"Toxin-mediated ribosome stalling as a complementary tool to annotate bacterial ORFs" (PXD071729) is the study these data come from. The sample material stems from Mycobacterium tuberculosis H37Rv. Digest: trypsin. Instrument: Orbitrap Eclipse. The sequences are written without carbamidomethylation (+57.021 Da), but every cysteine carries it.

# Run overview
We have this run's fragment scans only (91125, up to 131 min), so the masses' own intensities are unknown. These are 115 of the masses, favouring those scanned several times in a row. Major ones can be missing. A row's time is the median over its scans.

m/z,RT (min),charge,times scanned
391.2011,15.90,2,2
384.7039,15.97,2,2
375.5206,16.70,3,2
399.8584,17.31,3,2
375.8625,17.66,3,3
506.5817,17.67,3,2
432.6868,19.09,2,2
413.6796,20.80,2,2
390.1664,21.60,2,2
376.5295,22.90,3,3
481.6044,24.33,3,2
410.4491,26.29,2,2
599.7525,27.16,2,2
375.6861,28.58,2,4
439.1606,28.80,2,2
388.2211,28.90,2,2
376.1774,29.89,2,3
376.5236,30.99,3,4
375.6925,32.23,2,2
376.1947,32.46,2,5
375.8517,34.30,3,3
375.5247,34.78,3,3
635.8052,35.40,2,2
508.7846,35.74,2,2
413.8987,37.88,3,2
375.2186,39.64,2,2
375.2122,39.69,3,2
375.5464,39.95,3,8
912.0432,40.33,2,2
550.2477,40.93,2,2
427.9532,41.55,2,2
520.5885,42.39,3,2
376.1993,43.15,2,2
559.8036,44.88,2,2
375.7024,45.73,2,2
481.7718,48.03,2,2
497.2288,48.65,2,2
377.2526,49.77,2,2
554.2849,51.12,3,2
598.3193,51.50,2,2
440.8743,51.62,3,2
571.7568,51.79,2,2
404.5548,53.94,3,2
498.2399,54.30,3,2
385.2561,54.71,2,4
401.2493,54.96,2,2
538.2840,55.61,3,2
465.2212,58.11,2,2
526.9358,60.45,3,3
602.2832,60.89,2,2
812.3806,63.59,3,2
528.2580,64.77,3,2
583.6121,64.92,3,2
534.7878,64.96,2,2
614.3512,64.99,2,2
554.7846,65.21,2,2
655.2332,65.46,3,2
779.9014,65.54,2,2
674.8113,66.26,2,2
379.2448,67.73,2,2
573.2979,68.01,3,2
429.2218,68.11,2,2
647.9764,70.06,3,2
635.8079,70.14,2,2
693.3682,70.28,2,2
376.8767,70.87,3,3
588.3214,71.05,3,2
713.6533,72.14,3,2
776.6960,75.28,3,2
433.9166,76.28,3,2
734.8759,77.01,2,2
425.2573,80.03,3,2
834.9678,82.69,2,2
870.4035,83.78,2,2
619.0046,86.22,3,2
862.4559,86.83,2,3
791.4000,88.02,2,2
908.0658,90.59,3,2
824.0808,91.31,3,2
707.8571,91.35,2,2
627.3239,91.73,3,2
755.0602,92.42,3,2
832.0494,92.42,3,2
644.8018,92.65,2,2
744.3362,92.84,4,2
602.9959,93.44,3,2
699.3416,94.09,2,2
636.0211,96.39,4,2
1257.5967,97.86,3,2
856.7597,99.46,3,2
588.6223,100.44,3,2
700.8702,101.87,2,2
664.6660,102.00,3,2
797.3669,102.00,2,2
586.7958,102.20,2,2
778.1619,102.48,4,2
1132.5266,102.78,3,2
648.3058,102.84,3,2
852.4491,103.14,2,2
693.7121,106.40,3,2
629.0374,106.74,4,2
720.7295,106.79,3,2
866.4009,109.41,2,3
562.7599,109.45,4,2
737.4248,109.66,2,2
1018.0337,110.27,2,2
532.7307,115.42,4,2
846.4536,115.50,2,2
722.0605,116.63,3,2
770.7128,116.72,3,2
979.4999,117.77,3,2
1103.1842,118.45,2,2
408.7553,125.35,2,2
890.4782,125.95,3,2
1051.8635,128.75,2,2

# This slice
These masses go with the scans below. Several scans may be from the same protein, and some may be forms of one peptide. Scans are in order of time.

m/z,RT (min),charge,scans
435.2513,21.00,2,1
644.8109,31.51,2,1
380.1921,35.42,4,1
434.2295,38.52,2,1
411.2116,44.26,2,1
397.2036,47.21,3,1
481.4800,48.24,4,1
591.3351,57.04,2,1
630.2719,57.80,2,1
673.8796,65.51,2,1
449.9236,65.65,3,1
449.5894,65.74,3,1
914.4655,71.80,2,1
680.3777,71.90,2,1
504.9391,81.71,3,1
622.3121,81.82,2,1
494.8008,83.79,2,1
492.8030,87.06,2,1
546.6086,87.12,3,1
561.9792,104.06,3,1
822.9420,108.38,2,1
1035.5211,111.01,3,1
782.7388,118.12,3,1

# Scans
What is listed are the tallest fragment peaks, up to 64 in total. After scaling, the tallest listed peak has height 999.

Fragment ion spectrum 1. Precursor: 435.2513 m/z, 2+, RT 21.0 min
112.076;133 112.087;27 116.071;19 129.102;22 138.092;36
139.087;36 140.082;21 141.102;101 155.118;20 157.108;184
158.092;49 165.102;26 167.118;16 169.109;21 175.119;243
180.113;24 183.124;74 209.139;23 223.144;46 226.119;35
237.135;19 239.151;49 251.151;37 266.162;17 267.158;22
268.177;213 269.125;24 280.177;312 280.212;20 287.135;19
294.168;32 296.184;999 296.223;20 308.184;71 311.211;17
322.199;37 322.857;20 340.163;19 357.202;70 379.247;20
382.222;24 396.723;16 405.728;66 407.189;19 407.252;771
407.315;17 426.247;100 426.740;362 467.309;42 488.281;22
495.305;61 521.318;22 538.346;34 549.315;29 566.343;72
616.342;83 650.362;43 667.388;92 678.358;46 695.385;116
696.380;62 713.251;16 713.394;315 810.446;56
Candidate peptides:
* RPGAIAER	99%
Protein: Probable fatty acid synthase Fas (Fatty acid synthetase) (fas, P95029)
Peaks accounted for:
imm. R-NH3: 112.087
y1-H2O: 157.108
y1-NH3: 158.092
y1: 175.119
int. PGA: 226.119
b2-NH3: 237.135
b5-H2O(2+): 239.151
y2-NH3: 287.135
y7(2+): 357.202
b4: 382.222
precursor-H2O(2+): 426.247
precursor-NH3(2+): 426.740
a5: 467.309
y4: 488.281
b5: 495.305
a6: 538.346
b6-NH3: 549.315
b6: 566.343
y6: 616.342
a7: 667.388
b7-NH3: 678.358
b7: 695.385
y7: 713.394

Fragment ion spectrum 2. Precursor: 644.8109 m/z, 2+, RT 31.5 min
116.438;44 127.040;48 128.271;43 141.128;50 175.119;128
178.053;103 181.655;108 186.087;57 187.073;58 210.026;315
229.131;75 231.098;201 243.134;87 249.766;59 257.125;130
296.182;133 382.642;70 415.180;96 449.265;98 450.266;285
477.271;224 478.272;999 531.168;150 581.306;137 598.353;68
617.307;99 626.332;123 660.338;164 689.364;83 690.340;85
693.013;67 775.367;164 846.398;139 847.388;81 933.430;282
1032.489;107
Candidate peptides:
* AGGAVSAN(deam)ATDTPR	98%
Protein: Probable fatty acid synthase Fas (Fatty acid synthetase) (fas, P95029)
Peaks accounted for:
y1: 175.119
b3: 186.087
a4: 229.131
b4: 257.125
y6: 660.338
y7: 775.367
y8: 846.398
y9: 933.430
y10: 1032.489

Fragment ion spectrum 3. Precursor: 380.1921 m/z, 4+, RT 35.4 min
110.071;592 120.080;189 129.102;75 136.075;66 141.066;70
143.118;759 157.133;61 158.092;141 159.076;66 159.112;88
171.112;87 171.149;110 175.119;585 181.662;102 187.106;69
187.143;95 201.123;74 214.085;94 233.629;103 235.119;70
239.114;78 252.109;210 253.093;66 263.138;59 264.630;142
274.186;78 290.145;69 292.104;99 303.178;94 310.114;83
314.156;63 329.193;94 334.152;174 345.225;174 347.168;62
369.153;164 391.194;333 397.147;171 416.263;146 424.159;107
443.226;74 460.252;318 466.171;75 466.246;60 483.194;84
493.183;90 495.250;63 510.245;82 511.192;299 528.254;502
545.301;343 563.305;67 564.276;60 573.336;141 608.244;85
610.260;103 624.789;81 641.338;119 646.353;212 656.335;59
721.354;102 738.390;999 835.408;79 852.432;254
Candidate peptides:
* AVVSGDHNPIHTDR	99%
Protein: Probable fatty acid synthase Fas (Fatty acid synthetase) (fas, P95029)
Peaks accounted for:
imm. H: 110.071
a2: 143.118
y1-NH3: 158.092
int. VS-CO: 159.112
b2: 171.112
y1: 175.119
int. VS: 187.106
int. HT: 239.114
int. HN: 252.109
int. DH: 253.093
y4(2+): 264.630
y2: 290.145
int. GDH: 310.114
y3: 391.194
int. SGDH: 397.147
int. GDHN: 424.159
y8(2+): 495.250
y4-H2O: 510.245
y4: 528.254
b11(2+): 564.276
y11(2+): 624.789
y5: 641.338
y6-NH3: 721.354
y6: 738.390
y7-NH3: 835.408
y7: 852.432

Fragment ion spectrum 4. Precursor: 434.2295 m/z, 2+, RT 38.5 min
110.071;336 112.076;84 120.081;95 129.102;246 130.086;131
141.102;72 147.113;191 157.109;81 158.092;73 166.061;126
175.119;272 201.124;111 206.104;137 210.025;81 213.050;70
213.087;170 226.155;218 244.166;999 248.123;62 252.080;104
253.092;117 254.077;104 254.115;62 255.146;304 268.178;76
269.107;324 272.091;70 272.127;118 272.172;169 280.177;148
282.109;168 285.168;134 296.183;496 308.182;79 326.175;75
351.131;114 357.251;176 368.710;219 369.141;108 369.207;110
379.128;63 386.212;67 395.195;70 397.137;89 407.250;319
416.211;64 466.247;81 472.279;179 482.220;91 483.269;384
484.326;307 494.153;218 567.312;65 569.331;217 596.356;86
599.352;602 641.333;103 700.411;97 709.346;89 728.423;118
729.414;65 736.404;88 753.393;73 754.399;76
Candidate peptides:
* MHDIVPR	99%
Protein: Probable fatty acid synthase Fas (Fatty acid synthetase) (fas, P95029)
Peaks accounted for:
imm. H: 110.071
y1-H2O: 157.109
y1-NH3: 158.092
y1: 175.119
y2-NH3: 255.146
b2: 269.107
y2: 272.172
y6(2+): 368.710
y4: 484.326
y5: 599.352
y6: 736.404

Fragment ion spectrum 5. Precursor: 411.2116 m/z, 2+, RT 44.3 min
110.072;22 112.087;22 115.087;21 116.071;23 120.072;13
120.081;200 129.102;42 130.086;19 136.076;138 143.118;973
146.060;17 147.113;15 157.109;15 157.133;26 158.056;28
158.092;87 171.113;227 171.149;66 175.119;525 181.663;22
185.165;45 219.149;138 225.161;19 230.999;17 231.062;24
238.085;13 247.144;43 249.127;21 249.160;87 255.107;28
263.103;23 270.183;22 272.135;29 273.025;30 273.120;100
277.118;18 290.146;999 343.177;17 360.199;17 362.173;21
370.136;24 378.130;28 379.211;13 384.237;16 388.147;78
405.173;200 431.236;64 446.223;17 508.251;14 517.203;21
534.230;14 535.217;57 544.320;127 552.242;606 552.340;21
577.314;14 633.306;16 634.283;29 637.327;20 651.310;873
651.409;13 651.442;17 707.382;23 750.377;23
Candidate peptides:
* AVVFDDR	99%
Protein: Probable fatty acid synthase Fas (Fatty acid synthetase) (fas, P95029)
Peaks accounted for:
imm. R-NH3: 112.087
imm. F: 120.081
a2: 143.118
y1-H2O: 157.109
y1-NH3: 158.092
b2: 171.113
y1: 175.119
int. VF-CO: 219.149
int. DD: 231.062
int. VF: 247.144
int. FD: 263.103
b3: 270.183
y2-H2O: 272.135
y2-NH3: 273.120
y2: 290.146
int. VFD: 362.173
int. FDD: 378.130
y3-NH3: 388.147
y3: 405.173
y4-H2O: 534.230
y4-NH3: 535.217
y4: 552.242
y5-H2O: 633.306
y5-NH3: 634.283
y5: 651.310
y6: 750.377

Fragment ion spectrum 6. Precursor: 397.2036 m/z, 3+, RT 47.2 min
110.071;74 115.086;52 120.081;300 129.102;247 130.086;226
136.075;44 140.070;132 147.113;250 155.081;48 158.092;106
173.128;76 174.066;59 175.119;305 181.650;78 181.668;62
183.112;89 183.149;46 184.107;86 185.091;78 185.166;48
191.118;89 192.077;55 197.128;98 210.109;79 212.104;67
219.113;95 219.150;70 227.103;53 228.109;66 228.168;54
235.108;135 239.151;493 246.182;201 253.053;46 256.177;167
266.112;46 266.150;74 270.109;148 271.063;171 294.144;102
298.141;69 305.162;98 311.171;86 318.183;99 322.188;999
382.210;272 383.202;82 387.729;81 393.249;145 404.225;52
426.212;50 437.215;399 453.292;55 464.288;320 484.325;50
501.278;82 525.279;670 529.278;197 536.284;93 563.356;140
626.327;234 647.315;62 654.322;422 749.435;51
Candidate peptides:
* VRPGDEVDFR	99%
Protein: Probable fatty acid synthase Fas (Fatty acid synthetase) (fas, P95029)
Peaks accounted for:
b2-NH3(2+): 120.081
int. PG: 155.081
y1-NH3: 158.092
y1: 175.119
y3(2+): 219.113
b2-NH3: 239.151
b2: 256.177
int. PGD: 270.109
y2-NH3: 305.162
y2: 322.188
int. RPGD: 426.212
y3: 437.215
b5: 525.279
y4: 536.284
a6: 626.327
y5-H2O: 647.315
b6: 654.322

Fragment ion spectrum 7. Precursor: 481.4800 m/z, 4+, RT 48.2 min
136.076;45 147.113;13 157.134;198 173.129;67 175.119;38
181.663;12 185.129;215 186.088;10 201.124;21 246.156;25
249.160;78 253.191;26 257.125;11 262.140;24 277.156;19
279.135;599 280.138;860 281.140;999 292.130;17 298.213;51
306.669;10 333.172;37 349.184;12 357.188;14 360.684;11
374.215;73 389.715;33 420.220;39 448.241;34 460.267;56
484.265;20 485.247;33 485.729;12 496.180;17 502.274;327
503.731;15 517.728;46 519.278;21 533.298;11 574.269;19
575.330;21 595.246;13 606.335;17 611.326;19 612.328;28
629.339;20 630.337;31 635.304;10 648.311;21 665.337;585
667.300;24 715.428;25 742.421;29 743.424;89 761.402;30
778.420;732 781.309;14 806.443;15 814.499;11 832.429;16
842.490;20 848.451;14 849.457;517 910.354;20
Candidate peptides:
* GGAM(ox)GHLHEGALADAASVDK	90%
Protein: Probable fatty acid synthase Fas (Fatty acid synthetase) (fas, P95029)
Peaks accounted for:
y1: 147.113
b3: 186.088
y2: 262.140
y4: 448.241
b11(2+): 517.728
y5: 519.278
b12(2+): 574.269
b14(2+): 667.300
Likely co-fragmented peptide: IALYQQAR (2+), giving y1 175.119, b2 185.129, y2 246.156, b3 298.213, y3 374.215, y4 502.274, y5 665.337, y6 778.420, y7 849.457

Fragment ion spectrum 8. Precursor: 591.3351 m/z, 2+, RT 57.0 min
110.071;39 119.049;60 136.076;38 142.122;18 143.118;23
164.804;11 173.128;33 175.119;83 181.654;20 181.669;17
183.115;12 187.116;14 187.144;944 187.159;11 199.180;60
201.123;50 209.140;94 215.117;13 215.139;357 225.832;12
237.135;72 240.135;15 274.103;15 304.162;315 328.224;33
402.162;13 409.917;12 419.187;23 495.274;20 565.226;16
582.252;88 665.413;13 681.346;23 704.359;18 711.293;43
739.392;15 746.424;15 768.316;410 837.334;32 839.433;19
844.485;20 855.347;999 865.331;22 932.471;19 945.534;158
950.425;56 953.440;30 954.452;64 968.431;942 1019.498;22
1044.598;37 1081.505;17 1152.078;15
Candidate peptides:
* HVTVEVALGTR	90%
Protein: Probable fatty acid synthase Fas (Fatty acid synthetase) (fas, P95029)
Peaks accounted for:
imm. H: 110.071
y1: 175.119
a2: 209.140
b2: 237.135
b10-H2O(2+): 495.274
y8: 844.485
y9: 945.534
y10: 1044.598
Likely co-fragmented peptide: TLLSGEYDER (2+), giving b2 215.139, y2 304.162, b3 328.224, y3 419.187, y4 582.252, y5 711.293, y6 768.316, y7 855.347, y8 968.431

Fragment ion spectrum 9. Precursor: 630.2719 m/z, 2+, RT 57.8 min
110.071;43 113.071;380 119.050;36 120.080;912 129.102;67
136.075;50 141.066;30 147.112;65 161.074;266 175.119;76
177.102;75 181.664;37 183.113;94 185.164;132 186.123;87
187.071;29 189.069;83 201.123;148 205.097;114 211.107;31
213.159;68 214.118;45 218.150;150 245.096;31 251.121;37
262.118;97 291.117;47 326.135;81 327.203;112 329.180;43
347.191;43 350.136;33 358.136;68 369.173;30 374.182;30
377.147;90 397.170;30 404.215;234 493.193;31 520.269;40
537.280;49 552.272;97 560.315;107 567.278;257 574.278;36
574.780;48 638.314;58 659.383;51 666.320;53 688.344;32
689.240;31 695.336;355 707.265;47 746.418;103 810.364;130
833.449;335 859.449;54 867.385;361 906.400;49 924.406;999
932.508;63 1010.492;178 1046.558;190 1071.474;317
Candidate peptides:
* GMFGGDGAYGEAK	99%
Protein: Probable fatty acid synthase Fas (Fatty acid synthetase) (fas, P95029)
Peaks accounted for:
imm. F: 120.080
y1-H2O: 129.102
imm. Y: 136.075
y1: 147.112
a2: 161.074
int. FG-CO: 177.102
int. GE: 187.071
b2: 189.069
y2-NH3: 201.123
int. FG: 205.097
y2: 218.150
int. FGG: 262.118
y3-H2O: 329.180
y3: 347.191
int. YGE: 350.136
int. FGGD: 377.147
y8-NH3(2+): 397.170
y4: 404.215
y5: 567.278
y6: 638.314
y7: 695.336
y8: 810.364
y9: 867.385
y10-H2O: 906.400
y10: 924.406
y11: 1071.474

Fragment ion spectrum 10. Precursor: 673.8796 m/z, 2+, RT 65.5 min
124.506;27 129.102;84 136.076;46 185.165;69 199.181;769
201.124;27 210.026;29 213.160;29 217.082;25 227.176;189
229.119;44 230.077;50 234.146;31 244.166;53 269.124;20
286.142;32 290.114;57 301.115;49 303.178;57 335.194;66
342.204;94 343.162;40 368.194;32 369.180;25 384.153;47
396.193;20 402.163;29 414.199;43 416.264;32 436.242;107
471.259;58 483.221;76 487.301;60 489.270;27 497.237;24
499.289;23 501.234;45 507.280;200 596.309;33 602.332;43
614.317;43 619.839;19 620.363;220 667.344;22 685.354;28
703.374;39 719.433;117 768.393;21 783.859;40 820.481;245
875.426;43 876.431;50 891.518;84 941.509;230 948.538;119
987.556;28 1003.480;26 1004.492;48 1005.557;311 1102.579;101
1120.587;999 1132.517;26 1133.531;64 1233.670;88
Candidate peptides:
* LLDGGATVIATTSK	99%
Protein: Probable fatty acid synthase Fas (Fatty acid synthetase) (fas, P95029)
Peaks accounted for:
y1-H2O: 129.102
int. VI-CO: 185.165
a2: 199.181
int. TV: 201.124
int. VI: 213.160
b2: 227.176
int. LD: 229.119
int. DGG: 230.077
y2: 234.146
int. LDG: 286.142
int. DGGA: 301.115
y3: 335.194
b3: 342.204
int. LDGG: 343.162
y4: 436.242
y5-H2O: 489.270
y5: 507.280
y6: 620.363
y7: 719.433
y8: 820.481
y9: 891.518
y10: 948.538
y11-H2O: 987.556
y11: 1005.557
y12-H2O: 1102.579
y12: 1120.587
y13: 1233.670

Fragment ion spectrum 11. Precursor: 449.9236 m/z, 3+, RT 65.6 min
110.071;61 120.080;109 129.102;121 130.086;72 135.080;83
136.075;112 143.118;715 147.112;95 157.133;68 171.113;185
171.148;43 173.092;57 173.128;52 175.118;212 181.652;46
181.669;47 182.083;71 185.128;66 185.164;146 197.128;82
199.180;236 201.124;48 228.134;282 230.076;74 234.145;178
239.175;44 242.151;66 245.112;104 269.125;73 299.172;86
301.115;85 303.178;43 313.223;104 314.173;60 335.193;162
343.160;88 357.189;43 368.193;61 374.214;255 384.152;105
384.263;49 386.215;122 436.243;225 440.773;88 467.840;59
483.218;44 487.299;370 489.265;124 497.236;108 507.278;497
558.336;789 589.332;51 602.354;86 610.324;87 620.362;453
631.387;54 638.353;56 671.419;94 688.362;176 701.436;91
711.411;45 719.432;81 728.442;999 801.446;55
Candidate peptides:
* LLDGGATVIATTSK selected as M+1	99%
Protein: Probable fatty acid synthase Fas (Fatty acid synthetase) (fas, P95029)
Peaks accounted for:
y1-H2O: 129.102
y1-NH3: 130.086
y1: 147.112
a2: 199.180
int. DGG: 230.076
y2: 234.145
int. DGGA: 301.115
y3: 335.193
int. LDGG: 343.160
y4: 436.243
y5-H2O: 489.265
y5: 507.278
y6-H2O: 602.354
b7-H2O: 610.324
y6: 620.362
y7: 719.432

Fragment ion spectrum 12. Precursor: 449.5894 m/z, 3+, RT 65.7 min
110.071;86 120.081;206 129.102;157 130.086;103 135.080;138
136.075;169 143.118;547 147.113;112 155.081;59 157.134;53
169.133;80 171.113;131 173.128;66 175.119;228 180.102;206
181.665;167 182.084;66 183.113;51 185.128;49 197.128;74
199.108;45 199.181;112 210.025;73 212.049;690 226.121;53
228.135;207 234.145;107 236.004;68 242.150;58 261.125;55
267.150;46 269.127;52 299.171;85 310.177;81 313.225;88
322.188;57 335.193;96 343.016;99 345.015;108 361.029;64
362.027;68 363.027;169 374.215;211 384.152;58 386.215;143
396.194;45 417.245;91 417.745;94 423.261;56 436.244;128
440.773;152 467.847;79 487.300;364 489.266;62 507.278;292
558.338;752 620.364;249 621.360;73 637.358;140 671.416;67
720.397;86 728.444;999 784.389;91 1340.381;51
The same neutral mass as scan 10, in a different charge state and at about the same time. Recurring here: that scan's y2, y3, y4, y5 and y6.
Candidate peptides:
* LLDGGATVIATTSK	90%
Protein: Probable fatty acid synthase Fas (Fatty acid synthetase) (fas, P95029)
Peaks accounted for:
y1-H2O: 129.102
y1-NH3: 130.086
y1: 147.113
a2: 199.181
y2: 234.145
y3: 335.193
y4: 436.244
y5-H2O: 489.266
y5: 507.278
y6: 620.364

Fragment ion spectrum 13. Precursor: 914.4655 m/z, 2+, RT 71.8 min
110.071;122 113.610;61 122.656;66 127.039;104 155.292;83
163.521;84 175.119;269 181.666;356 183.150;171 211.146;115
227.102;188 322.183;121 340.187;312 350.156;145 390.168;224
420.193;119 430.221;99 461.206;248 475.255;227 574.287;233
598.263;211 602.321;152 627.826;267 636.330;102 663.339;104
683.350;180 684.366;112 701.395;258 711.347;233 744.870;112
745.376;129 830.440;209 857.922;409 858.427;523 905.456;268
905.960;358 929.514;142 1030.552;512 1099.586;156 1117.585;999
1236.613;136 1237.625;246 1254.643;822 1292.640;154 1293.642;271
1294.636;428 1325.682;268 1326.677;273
Candidate peptides:
* LPEYAHSTVEVLNAER	99%
Protein: Probable fatty acid synthase Fas (Fatty acid synthetase) (fas, P95029)
Peaks accounted for:
imm. H: 110.071
y1: 175.119
a2: 183.150
b2: 211.146
int. PE: 227.102
b3: 340.187
int. PEY: 390.168
int. PEYA: 461.206
b5: 574.287
int. PEYAH: 598.263
y5: 602.321
y11(2+): 627.826
y12(2+): 663.339
a6: 683.350
y6-NH3: 684.366
y6: 701.395
b6: 711.347
y13(2+): 744.870
y13(2+) iso1: 745.376
y7: 830.440
y15(2+): 857.922
y15(2+) iso1: 858.427
precursor-H2O(2+): 905.456
precursor-NH3(2+): 905.960
y8: 929.514
y9: 1030.552
y10-H2O: 1099.586
y10: 1117.585
y11-NH3: 1237.625
y11: 1254.643
y12: 1325.682
y12 iso1: 1326.677

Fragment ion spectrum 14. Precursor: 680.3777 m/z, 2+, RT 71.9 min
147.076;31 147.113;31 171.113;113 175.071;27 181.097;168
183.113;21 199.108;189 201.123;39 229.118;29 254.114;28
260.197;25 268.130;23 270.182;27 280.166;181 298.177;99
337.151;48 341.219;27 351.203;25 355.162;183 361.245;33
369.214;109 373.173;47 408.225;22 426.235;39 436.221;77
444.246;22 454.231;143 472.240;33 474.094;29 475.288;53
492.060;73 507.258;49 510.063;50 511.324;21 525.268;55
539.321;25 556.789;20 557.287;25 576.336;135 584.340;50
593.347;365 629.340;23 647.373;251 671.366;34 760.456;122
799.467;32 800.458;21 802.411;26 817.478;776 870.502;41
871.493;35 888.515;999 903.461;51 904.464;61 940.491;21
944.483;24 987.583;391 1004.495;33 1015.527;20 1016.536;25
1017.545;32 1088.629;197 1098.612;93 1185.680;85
Candidate peptides:
* SSPTVAGLATNTLK	99%
Protein: Probable fatty acid synthase Fas (Fatty acid synthetase) (fas, P95029)
Peaks accounted for:
a2: 147.076
y1: 147.113
int. VA: 171.113
b2: 175.071
int. PT-H2O: 181.097
int. TV-H2O: 183.113
int. PT: 199.108
int. TV: 201.123
b3-H2O: 254.114
y2: 260.197
int. PTV-H2O: 280.166
int. PTV: 298.177
int. VAGL: 341.219
b4-H2O: 355.162
y3: 361.245
int. PTVA: 369.214
b4: 373.173
int. PTVAG: 426.235
a5: 444.246
b5-H2O: 454.231
b5: 472.240
y4: 475.288
b6-H2O: 525.268
int. PTVAGL: 539.321
y5: 576.336
y12-H2O(2+): 584.340
y12(2+): 593.347
y6: 647.373
precursor-H2O(2+): 671.366
y7: 760.456
y8-H2O: 799.467
y8-NH3: 800.458
y8: 817.478
y9-H2O: 870.502
y9-NH3: 871.493
y9: 888.515
y10: 987.583
y11: 1088.629
y12: 1185.680

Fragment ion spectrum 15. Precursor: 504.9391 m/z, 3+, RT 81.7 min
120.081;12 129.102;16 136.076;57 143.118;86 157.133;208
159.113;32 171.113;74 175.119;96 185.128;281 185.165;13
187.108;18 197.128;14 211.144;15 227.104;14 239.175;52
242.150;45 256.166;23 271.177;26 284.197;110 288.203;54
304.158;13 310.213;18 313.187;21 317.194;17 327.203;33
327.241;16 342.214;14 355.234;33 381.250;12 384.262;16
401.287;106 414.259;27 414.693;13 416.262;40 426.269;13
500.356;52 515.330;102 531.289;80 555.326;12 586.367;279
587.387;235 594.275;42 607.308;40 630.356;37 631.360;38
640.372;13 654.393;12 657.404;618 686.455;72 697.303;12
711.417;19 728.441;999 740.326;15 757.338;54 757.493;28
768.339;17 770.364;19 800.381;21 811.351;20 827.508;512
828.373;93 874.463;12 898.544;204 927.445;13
Candidate peptides:
* VGIDQGAEIVDVAAR	90%
Protein: Probable fatty acid synthase Fas (Fatty acid synthetase) (fas, P95029)
Peaks accounted for:
a2: 129.102
y1: 175.119
y3: 317.194
y4: 416.262
y5: 531.289
y6: 630.356
b8: 770.364

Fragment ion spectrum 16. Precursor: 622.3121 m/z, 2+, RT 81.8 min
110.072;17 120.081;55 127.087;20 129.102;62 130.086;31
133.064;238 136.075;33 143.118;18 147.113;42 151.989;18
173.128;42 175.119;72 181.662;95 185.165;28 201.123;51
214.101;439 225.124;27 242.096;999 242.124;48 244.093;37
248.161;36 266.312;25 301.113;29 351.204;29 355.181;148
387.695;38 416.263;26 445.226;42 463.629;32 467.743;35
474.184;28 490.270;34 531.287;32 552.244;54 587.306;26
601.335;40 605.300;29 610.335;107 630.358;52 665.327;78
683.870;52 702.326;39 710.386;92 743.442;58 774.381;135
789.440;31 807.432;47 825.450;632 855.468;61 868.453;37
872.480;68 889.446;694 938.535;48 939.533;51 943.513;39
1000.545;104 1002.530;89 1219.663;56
Against scan 15, the neutral mass is about 269.19 Da lighter. Recurring here: scan 15's y1, y4, y5 and y6.
Candidate peptides:
* DQGAEIVDVAAR	85%
Protein: Probable fatty acid synthase Fas (Fatty acid synthetase) (fas, P95029)
Peaks accounted for:
y1: 175.119
b2: 244.093
b3: 301.113
y4: 416.263
y5: 531.287
y6: 630.358
y7: 743.442
y8-NH3: 855.468
y8: 872.480
y9: 943.513
y10: 1000.545

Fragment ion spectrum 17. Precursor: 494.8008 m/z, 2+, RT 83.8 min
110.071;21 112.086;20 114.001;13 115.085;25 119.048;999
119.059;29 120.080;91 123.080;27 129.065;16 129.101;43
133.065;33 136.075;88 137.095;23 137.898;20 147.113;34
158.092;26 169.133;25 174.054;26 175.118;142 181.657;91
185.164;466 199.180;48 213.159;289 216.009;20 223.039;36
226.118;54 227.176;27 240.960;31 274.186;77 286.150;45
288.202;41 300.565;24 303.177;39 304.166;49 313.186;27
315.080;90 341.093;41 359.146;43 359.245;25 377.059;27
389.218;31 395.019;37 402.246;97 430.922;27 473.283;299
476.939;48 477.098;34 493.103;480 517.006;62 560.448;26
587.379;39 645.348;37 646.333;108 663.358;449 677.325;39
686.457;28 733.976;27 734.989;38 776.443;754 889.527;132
Candidate peptides:
* VLLW(kyn)AVQR	90%
Protein: Probable fatty acid synthase Fas (Fatty acid synthetase) (fas, P95029)
Peaks accounted for:
imm. R-NH3: 112.086
y1-NH3: 158.092
y1: 175.118
a2: 185.164
int. LL-CO: 199.180
b2: 213.159
int. LL: 227.176
y2-NH3: 286.150
y2: 303.177
int. LW(kyn): 304.166
y3: 402.246
y4: 473.283
y5-NH3: 646.333
y5: 663.358
y6: 776.443
y7: 889.527

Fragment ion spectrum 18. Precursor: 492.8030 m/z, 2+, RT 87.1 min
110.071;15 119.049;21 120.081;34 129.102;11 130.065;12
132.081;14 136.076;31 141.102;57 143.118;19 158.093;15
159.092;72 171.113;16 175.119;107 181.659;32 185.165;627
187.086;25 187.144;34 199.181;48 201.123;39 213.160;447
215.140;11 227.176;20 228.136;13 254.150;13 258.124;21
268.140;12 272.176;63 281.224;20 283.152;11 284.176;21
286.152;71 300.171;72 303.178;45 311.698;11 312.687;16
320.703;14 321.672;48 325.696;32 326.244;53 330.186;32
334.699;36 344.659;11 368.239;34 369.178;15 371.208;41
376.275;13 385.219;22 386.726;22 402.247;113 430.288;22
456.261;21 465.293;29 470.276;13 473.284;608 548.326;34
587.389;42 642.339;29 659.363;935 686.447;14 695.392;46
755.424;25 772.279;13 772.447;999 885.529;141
Compared with scan 17, the neutral mass is about 4.00 Da lighter. The peaks in common include that scan's b2, y1, y2, y3 and y4. Moved by the same mass: that scan's y5 to 659.363, y6 to 772.447, y7 to 885.529.
Candidate peptides:
* VLLWAVQR	99%
Protein: Probable fatty acid synthase Fas (Fatty acid synthetase) (fas, P95029)
Peaks accounted for:
int. AV-CO: 143.118
y1-NH3: 158.093
imm. W: 159.092
int. AV: 171.113
y1: 175.119
a2: 185.165
int. LL-CO: 199.181
b2: 213.160
int. LL: 227.176
int. VQ: 228.136
int. WA: 258.124
int. LW-CO: 272.176
y2-NH3: 286.152
int. LW: 300.171
y2: 303.178
y5-NH3(2+): 321.672
b3: 326.244
y5(2+): 330.186
int. LWA: 371.208
y3-NH3: 385.219
y6(2+): 386.726
y3: 402.247
y4-NH3: 456.261
int. LWAV: 470.276
y4: 473.284
y5-NH3: 642.339
y5: 659.363
y6-NH3: 755.424
y6: 772.447
y7: 885.529

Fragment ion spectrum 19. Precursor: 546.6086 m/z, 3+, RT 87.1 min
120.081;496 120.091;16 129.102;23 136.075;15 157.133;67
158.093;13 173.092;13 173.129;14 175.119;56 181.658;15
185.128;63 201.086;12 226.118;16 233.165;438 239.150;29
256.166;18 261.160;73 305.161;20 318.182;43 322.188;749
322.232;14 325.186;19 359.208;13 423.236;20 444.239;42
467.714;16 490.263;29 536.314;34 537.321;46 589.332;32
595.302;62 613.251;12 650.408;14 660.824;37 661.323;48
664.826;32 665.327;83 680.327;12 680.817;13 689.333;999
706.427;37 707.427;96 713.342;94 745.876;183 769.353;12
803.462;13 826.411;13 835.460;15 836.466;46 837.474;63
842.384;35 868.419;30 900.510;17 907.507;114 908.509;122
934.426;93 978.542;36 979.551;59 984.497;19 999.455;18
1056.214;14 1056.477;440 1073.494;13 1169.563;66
Candidate peptides:
* FLGMVRPGDEVDFR	99%
Protein: Probable fatty acid synthase Fas (Fatty acid synthetase) (fas, P95029)
Peaks accounted for:
imm. F: 120.081
y1-NH3: 158.093
y1: 175.119
a2: 233.165
b2: 261.160
y2-NH3: 305.161
b3: 318.182
y2: 322.188
int. GMVR: 444.239
y8(2+): 467.714
y10(2+): 595.302
int. PGDEVD: 613.251
y11(2+): 660.824
y11(2+) iso1: 661.323
y5: 665.327
y12-H2O(2+): 680.327
y12-NH3(2+): 680.817
y12(2+): 689.333
y13(2+): 745.876
y8: 934.426
y9-NH3: 1073.494

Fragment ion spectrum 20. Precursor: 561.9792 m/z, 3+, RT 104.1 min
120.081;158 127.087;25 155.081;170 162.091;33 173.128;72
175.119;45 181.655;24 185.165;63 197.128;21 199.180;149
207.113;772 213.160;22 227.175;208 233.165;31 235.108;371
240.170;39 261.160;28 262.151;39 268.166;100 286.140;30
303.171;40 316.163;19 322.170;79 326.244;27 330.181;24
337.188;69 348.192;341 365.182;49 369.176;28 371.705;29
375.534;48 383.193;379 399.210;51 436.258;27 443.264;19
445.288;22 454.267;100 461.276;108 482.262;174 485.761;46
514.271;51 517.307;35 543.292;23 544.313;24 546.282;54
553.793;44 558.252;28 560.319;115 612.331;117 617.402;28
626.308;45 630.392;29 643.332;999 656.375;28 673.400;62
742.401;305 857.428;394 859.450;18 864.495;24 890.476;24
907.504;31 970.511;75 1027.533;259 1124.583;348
Candidate peptides:
* SFILVPGIDVPFHSR	99%
Protein: Probable fatty acid synthase Fas (Fatty acid synthetase) (fas, P95029)
Peaks accounted for:
imm. F: 120.081
int. PG-CO: 127.087
int. PG: 155.081
y1: 175.119
int. LV-CO: 185.165
int. VP: 197.128
int. IL-CO: 199.180
a2: 207.113
int. LV: 213.160
int. IL: 227.175
int. FI-CO: 233.165
b2: 235.108
int. FI: 261.160
y2: 262.151
int. PGI: 268.166
int. GID: 286.140
y5(2+): 322.170
int. ILV: 326.244
b3-H2O: 330.181
b3: 348.192
y6(2+): 371.705
int. PGID: 383.193
y3: 399.210
b4-H2O: 443.264
b4: 461.276
int. PGIDV: 482.262
y8(2+): 485.761
y9(2+): 514.271
y4: 546.282
y10-H2O(2+): 553.793
y11(2+): 612.331
y5-NH3: 626.308
y5: 643.332
y6: 742.401
y7: 857.428
y8: 970.511
y9: 1027.533
y10: 1124.583

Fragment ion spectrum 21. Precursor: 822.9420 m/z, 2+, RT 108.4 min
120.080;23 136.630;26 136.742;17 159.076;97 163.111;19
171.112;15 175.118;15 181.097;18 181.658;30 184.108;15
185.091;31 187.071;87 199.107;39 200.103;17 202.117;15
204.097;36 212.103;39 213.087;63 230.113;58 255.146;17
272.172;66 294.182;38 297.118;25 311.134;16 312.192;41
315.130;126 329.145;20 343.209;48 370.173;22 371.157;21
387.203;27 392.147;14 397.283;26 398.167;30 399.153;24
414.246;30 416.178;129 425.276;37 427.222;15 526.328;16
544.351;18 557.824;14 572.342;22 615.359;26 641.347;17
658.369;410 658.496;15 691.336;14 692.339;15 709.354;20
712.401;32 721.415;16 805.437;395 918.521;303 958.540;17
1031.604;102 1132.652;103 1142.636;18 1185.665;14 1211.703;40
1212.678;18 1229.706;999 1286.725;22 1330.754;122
Candidate peptides:
* DAQTPTLLFPFAAPR	99%
Protein: Probable fatty acid synthase Fas (Fatty acid synthetase) (fas, P95029)
Peaks accounted for:
imm. F: 120.080
a2: 159.076
int. TP-CO: 171.112
y1: 175.118
int. TP-H2O: 181.097
b2: 187.071
int. TP: 199.107
int. AQ: 200.103
int. QT-CO: 202.117
int. QT-H2O: 212.103
int. QT: 230.113
y2-NH3: 255.146
y2: 272.172
int. PTL-H2O: 294.182
b3-H2O: 297.118
int. PTL: 312.192
b3: 315.130
y3: 343.209
int. PFAA: 387.203
b4-H2O: 398.167
b4-NH3: 399.153
y4: 414.246
b4: 416.178
int. PTLL: 425.276
y10-H2O(2+): 557.824
int. PTLLF: 572.342
y11(2+): 615.359
y6-NH3: 641.347
y6: 658.369
b7-H2O: 709.354
y7: 805.437
y8: 918.521
y9: 1031.604
y10: 1132.652
y11-H2O: 1211.703
y11-NH3: 1212.678
y11: 1229.706
y12: 1330.754

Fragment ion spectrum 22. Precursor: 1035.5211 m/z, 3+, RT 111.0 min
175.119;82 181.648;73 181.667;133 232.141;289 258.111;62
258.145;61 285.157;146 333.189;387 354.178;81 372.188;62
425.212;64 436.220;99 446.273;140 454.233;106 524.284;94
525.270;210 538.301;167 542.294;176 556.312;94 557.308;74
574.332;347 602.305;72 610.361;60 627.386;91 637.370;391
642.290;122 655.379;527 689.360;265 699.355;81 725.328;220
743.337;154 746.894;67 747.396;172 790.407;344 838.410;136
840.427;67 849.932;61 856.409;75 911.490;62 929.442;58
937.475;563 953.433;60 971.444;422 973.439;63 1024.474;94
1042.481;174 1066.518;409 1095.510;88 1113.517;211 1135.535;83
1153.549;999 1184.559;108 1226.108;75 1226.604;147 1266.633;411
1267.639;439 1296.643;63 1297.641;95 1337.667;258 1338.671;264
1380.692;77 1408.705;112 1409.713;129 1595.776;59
Candidate peptides:
* QGVSVALPSAGSGGGATIDAAALSEFTDQITGR	99%
Protein: Probable fatty acid synthase Fas (Fatty acid synthetase) (fas, P95029)
Peaks accounted for:
y1: 175.119
y2: 232.141
int. DAA: 258.111
int. SVA: 258.145
b3: 285.157
y3: 333.189
b4-H2O: 354.178
b4: 372.188
y4: 446.273
b5-NH3: 454.233
b6-H2O: 524.284
b6-NH3: 525.270
b6: 542.294
y5-NH3: 557.308
y5: 574.332
a7: 627.386
b7-H2O: 637.370
b7: 655.379
y6: 689.360
y7: 790.407
y8: 937.475
y9: 1066.518
y10-H2O: 1135.535
y10: 1153.549
y11: 1266.633
y11 iso1: 1267.639
y12: 1337.667
y12 iso1: 1338.671
y13: 1408.705
y13 iso1: 1409.713

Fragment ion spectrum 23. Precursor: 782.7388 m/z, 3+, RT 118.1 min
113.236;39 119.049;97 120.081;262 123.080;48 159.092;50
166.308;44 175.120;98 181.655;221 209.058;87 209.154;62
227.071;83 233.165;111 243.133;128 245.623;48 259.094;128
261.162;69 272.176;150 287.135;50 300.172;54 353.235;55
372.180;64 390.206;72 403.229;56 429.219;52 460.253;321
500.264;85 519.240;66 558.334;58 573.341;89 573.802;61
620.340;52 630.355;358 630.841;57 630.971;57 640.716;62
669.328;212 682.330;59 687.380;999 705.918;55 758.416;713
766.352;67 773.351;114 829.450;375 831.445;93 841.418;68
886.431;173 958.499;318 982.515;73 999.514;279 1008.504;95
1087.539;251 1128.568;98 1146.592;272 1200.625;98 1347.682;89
Candidate peptides:
* WIETQDLLFIEEAAGGLGVER	99%
Protein: Probable fatty acid synthase Fas (Fatty acid synthetase) (fas, P95029)
Peaks accounted for:
imm. F: 120.081
imm. W: 159.092
y1: 175.120
int. LF-CO: 233.165
int. IE: 243.133
int. EE: 259.094
int. LF: 261.162
a2: 272.176
y2-NH3: 287.135
b2: 300.172
int. IEE: 372.180
int. FIE: 390.206
y3: 403.229
b3: 429.219
y4: 460.253
y5: 573.341
y6: 630.355
y7: 687.380
y8: 758.416
b6: 773.351
y9: 829.450
b7: 886.431
y10: 958.499
b8: 999.514
y11: 1087.539
b9-H2O: 1128.568
b9: 1146.592
y12: 1200.625
y13: 1347.682

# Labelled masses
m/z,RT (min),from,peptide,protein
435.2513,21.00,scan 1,RPGAIAER,fas
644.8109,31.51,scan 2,AGGAVSAN(deam)ATDTPR,fas
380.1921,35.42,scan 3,AVVSGDHNPIHTDR,fas
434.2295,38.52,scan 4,MHDIVPR,fas
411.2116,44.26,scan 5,AVVFDDR,fas
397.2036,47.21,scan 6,VRPGDEVDFR,fas
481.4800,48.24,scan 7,GGAM(ox)GHLHEGALADAASVDK,fas
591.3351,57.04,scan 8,HVTVEVALGTR,fas
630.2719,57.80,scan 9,GMFGGDGAYGEAK,fas
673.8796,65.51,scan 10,LLDGGATVIATTSK,fas
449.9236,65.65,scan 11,LLDGGATVIATTSK selected as M+1,fas
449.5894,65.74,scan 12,LLDGGATVIATTSK,fas
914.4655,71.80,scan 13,LPEYAHSTVEVLNAER,fas
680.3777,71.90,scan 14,SSPTVAGLATNTLK,fas
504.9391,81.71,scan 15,VGIDQGAEIVDVAAR,fas
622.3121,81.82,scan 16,DQGAEIVDVAAR,fas
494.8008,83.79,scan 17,VLLW(kyn)AVQR,fas
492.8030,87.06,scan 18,VLLWAVQR,fas
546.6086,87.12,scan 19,FLGMVRPGDEVDFR,fas
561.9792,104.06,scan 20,SFILVPGIDVPFHSR,fas
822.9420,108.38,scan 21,DAQTPTLLFPFAAPR,fas
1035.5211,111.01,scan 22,QGVSVALPSAGSGGGATIDAAALSEFTDQITGR,fas
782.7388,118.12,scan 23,WIETQDLLFIEEAAGGLGVER,fas

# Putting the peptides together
- Scans 1, 2, 3, 4, 5, 6, 7, 8, 9, 10, 11, 12, 13, 14, 15, 16, 17, 18, 19, 20, 21, 22 and 23: 20 peptides of Probable fatty acid synthase Fas (Fatty acid synthetase) (fas, P95029). These scans cover residues 1193-1206, 1224-1237, 1283-1296, 1300-1314, 1468-1474, 1554-1568, 1663-1683, 1691-1720, 1874-1881, 1895-1905, 1912-1931, 1944-1976, 2033-2039, 2137-2150, 2210-2224, 2242-2249 and 2278-2290 of its 3069 residues.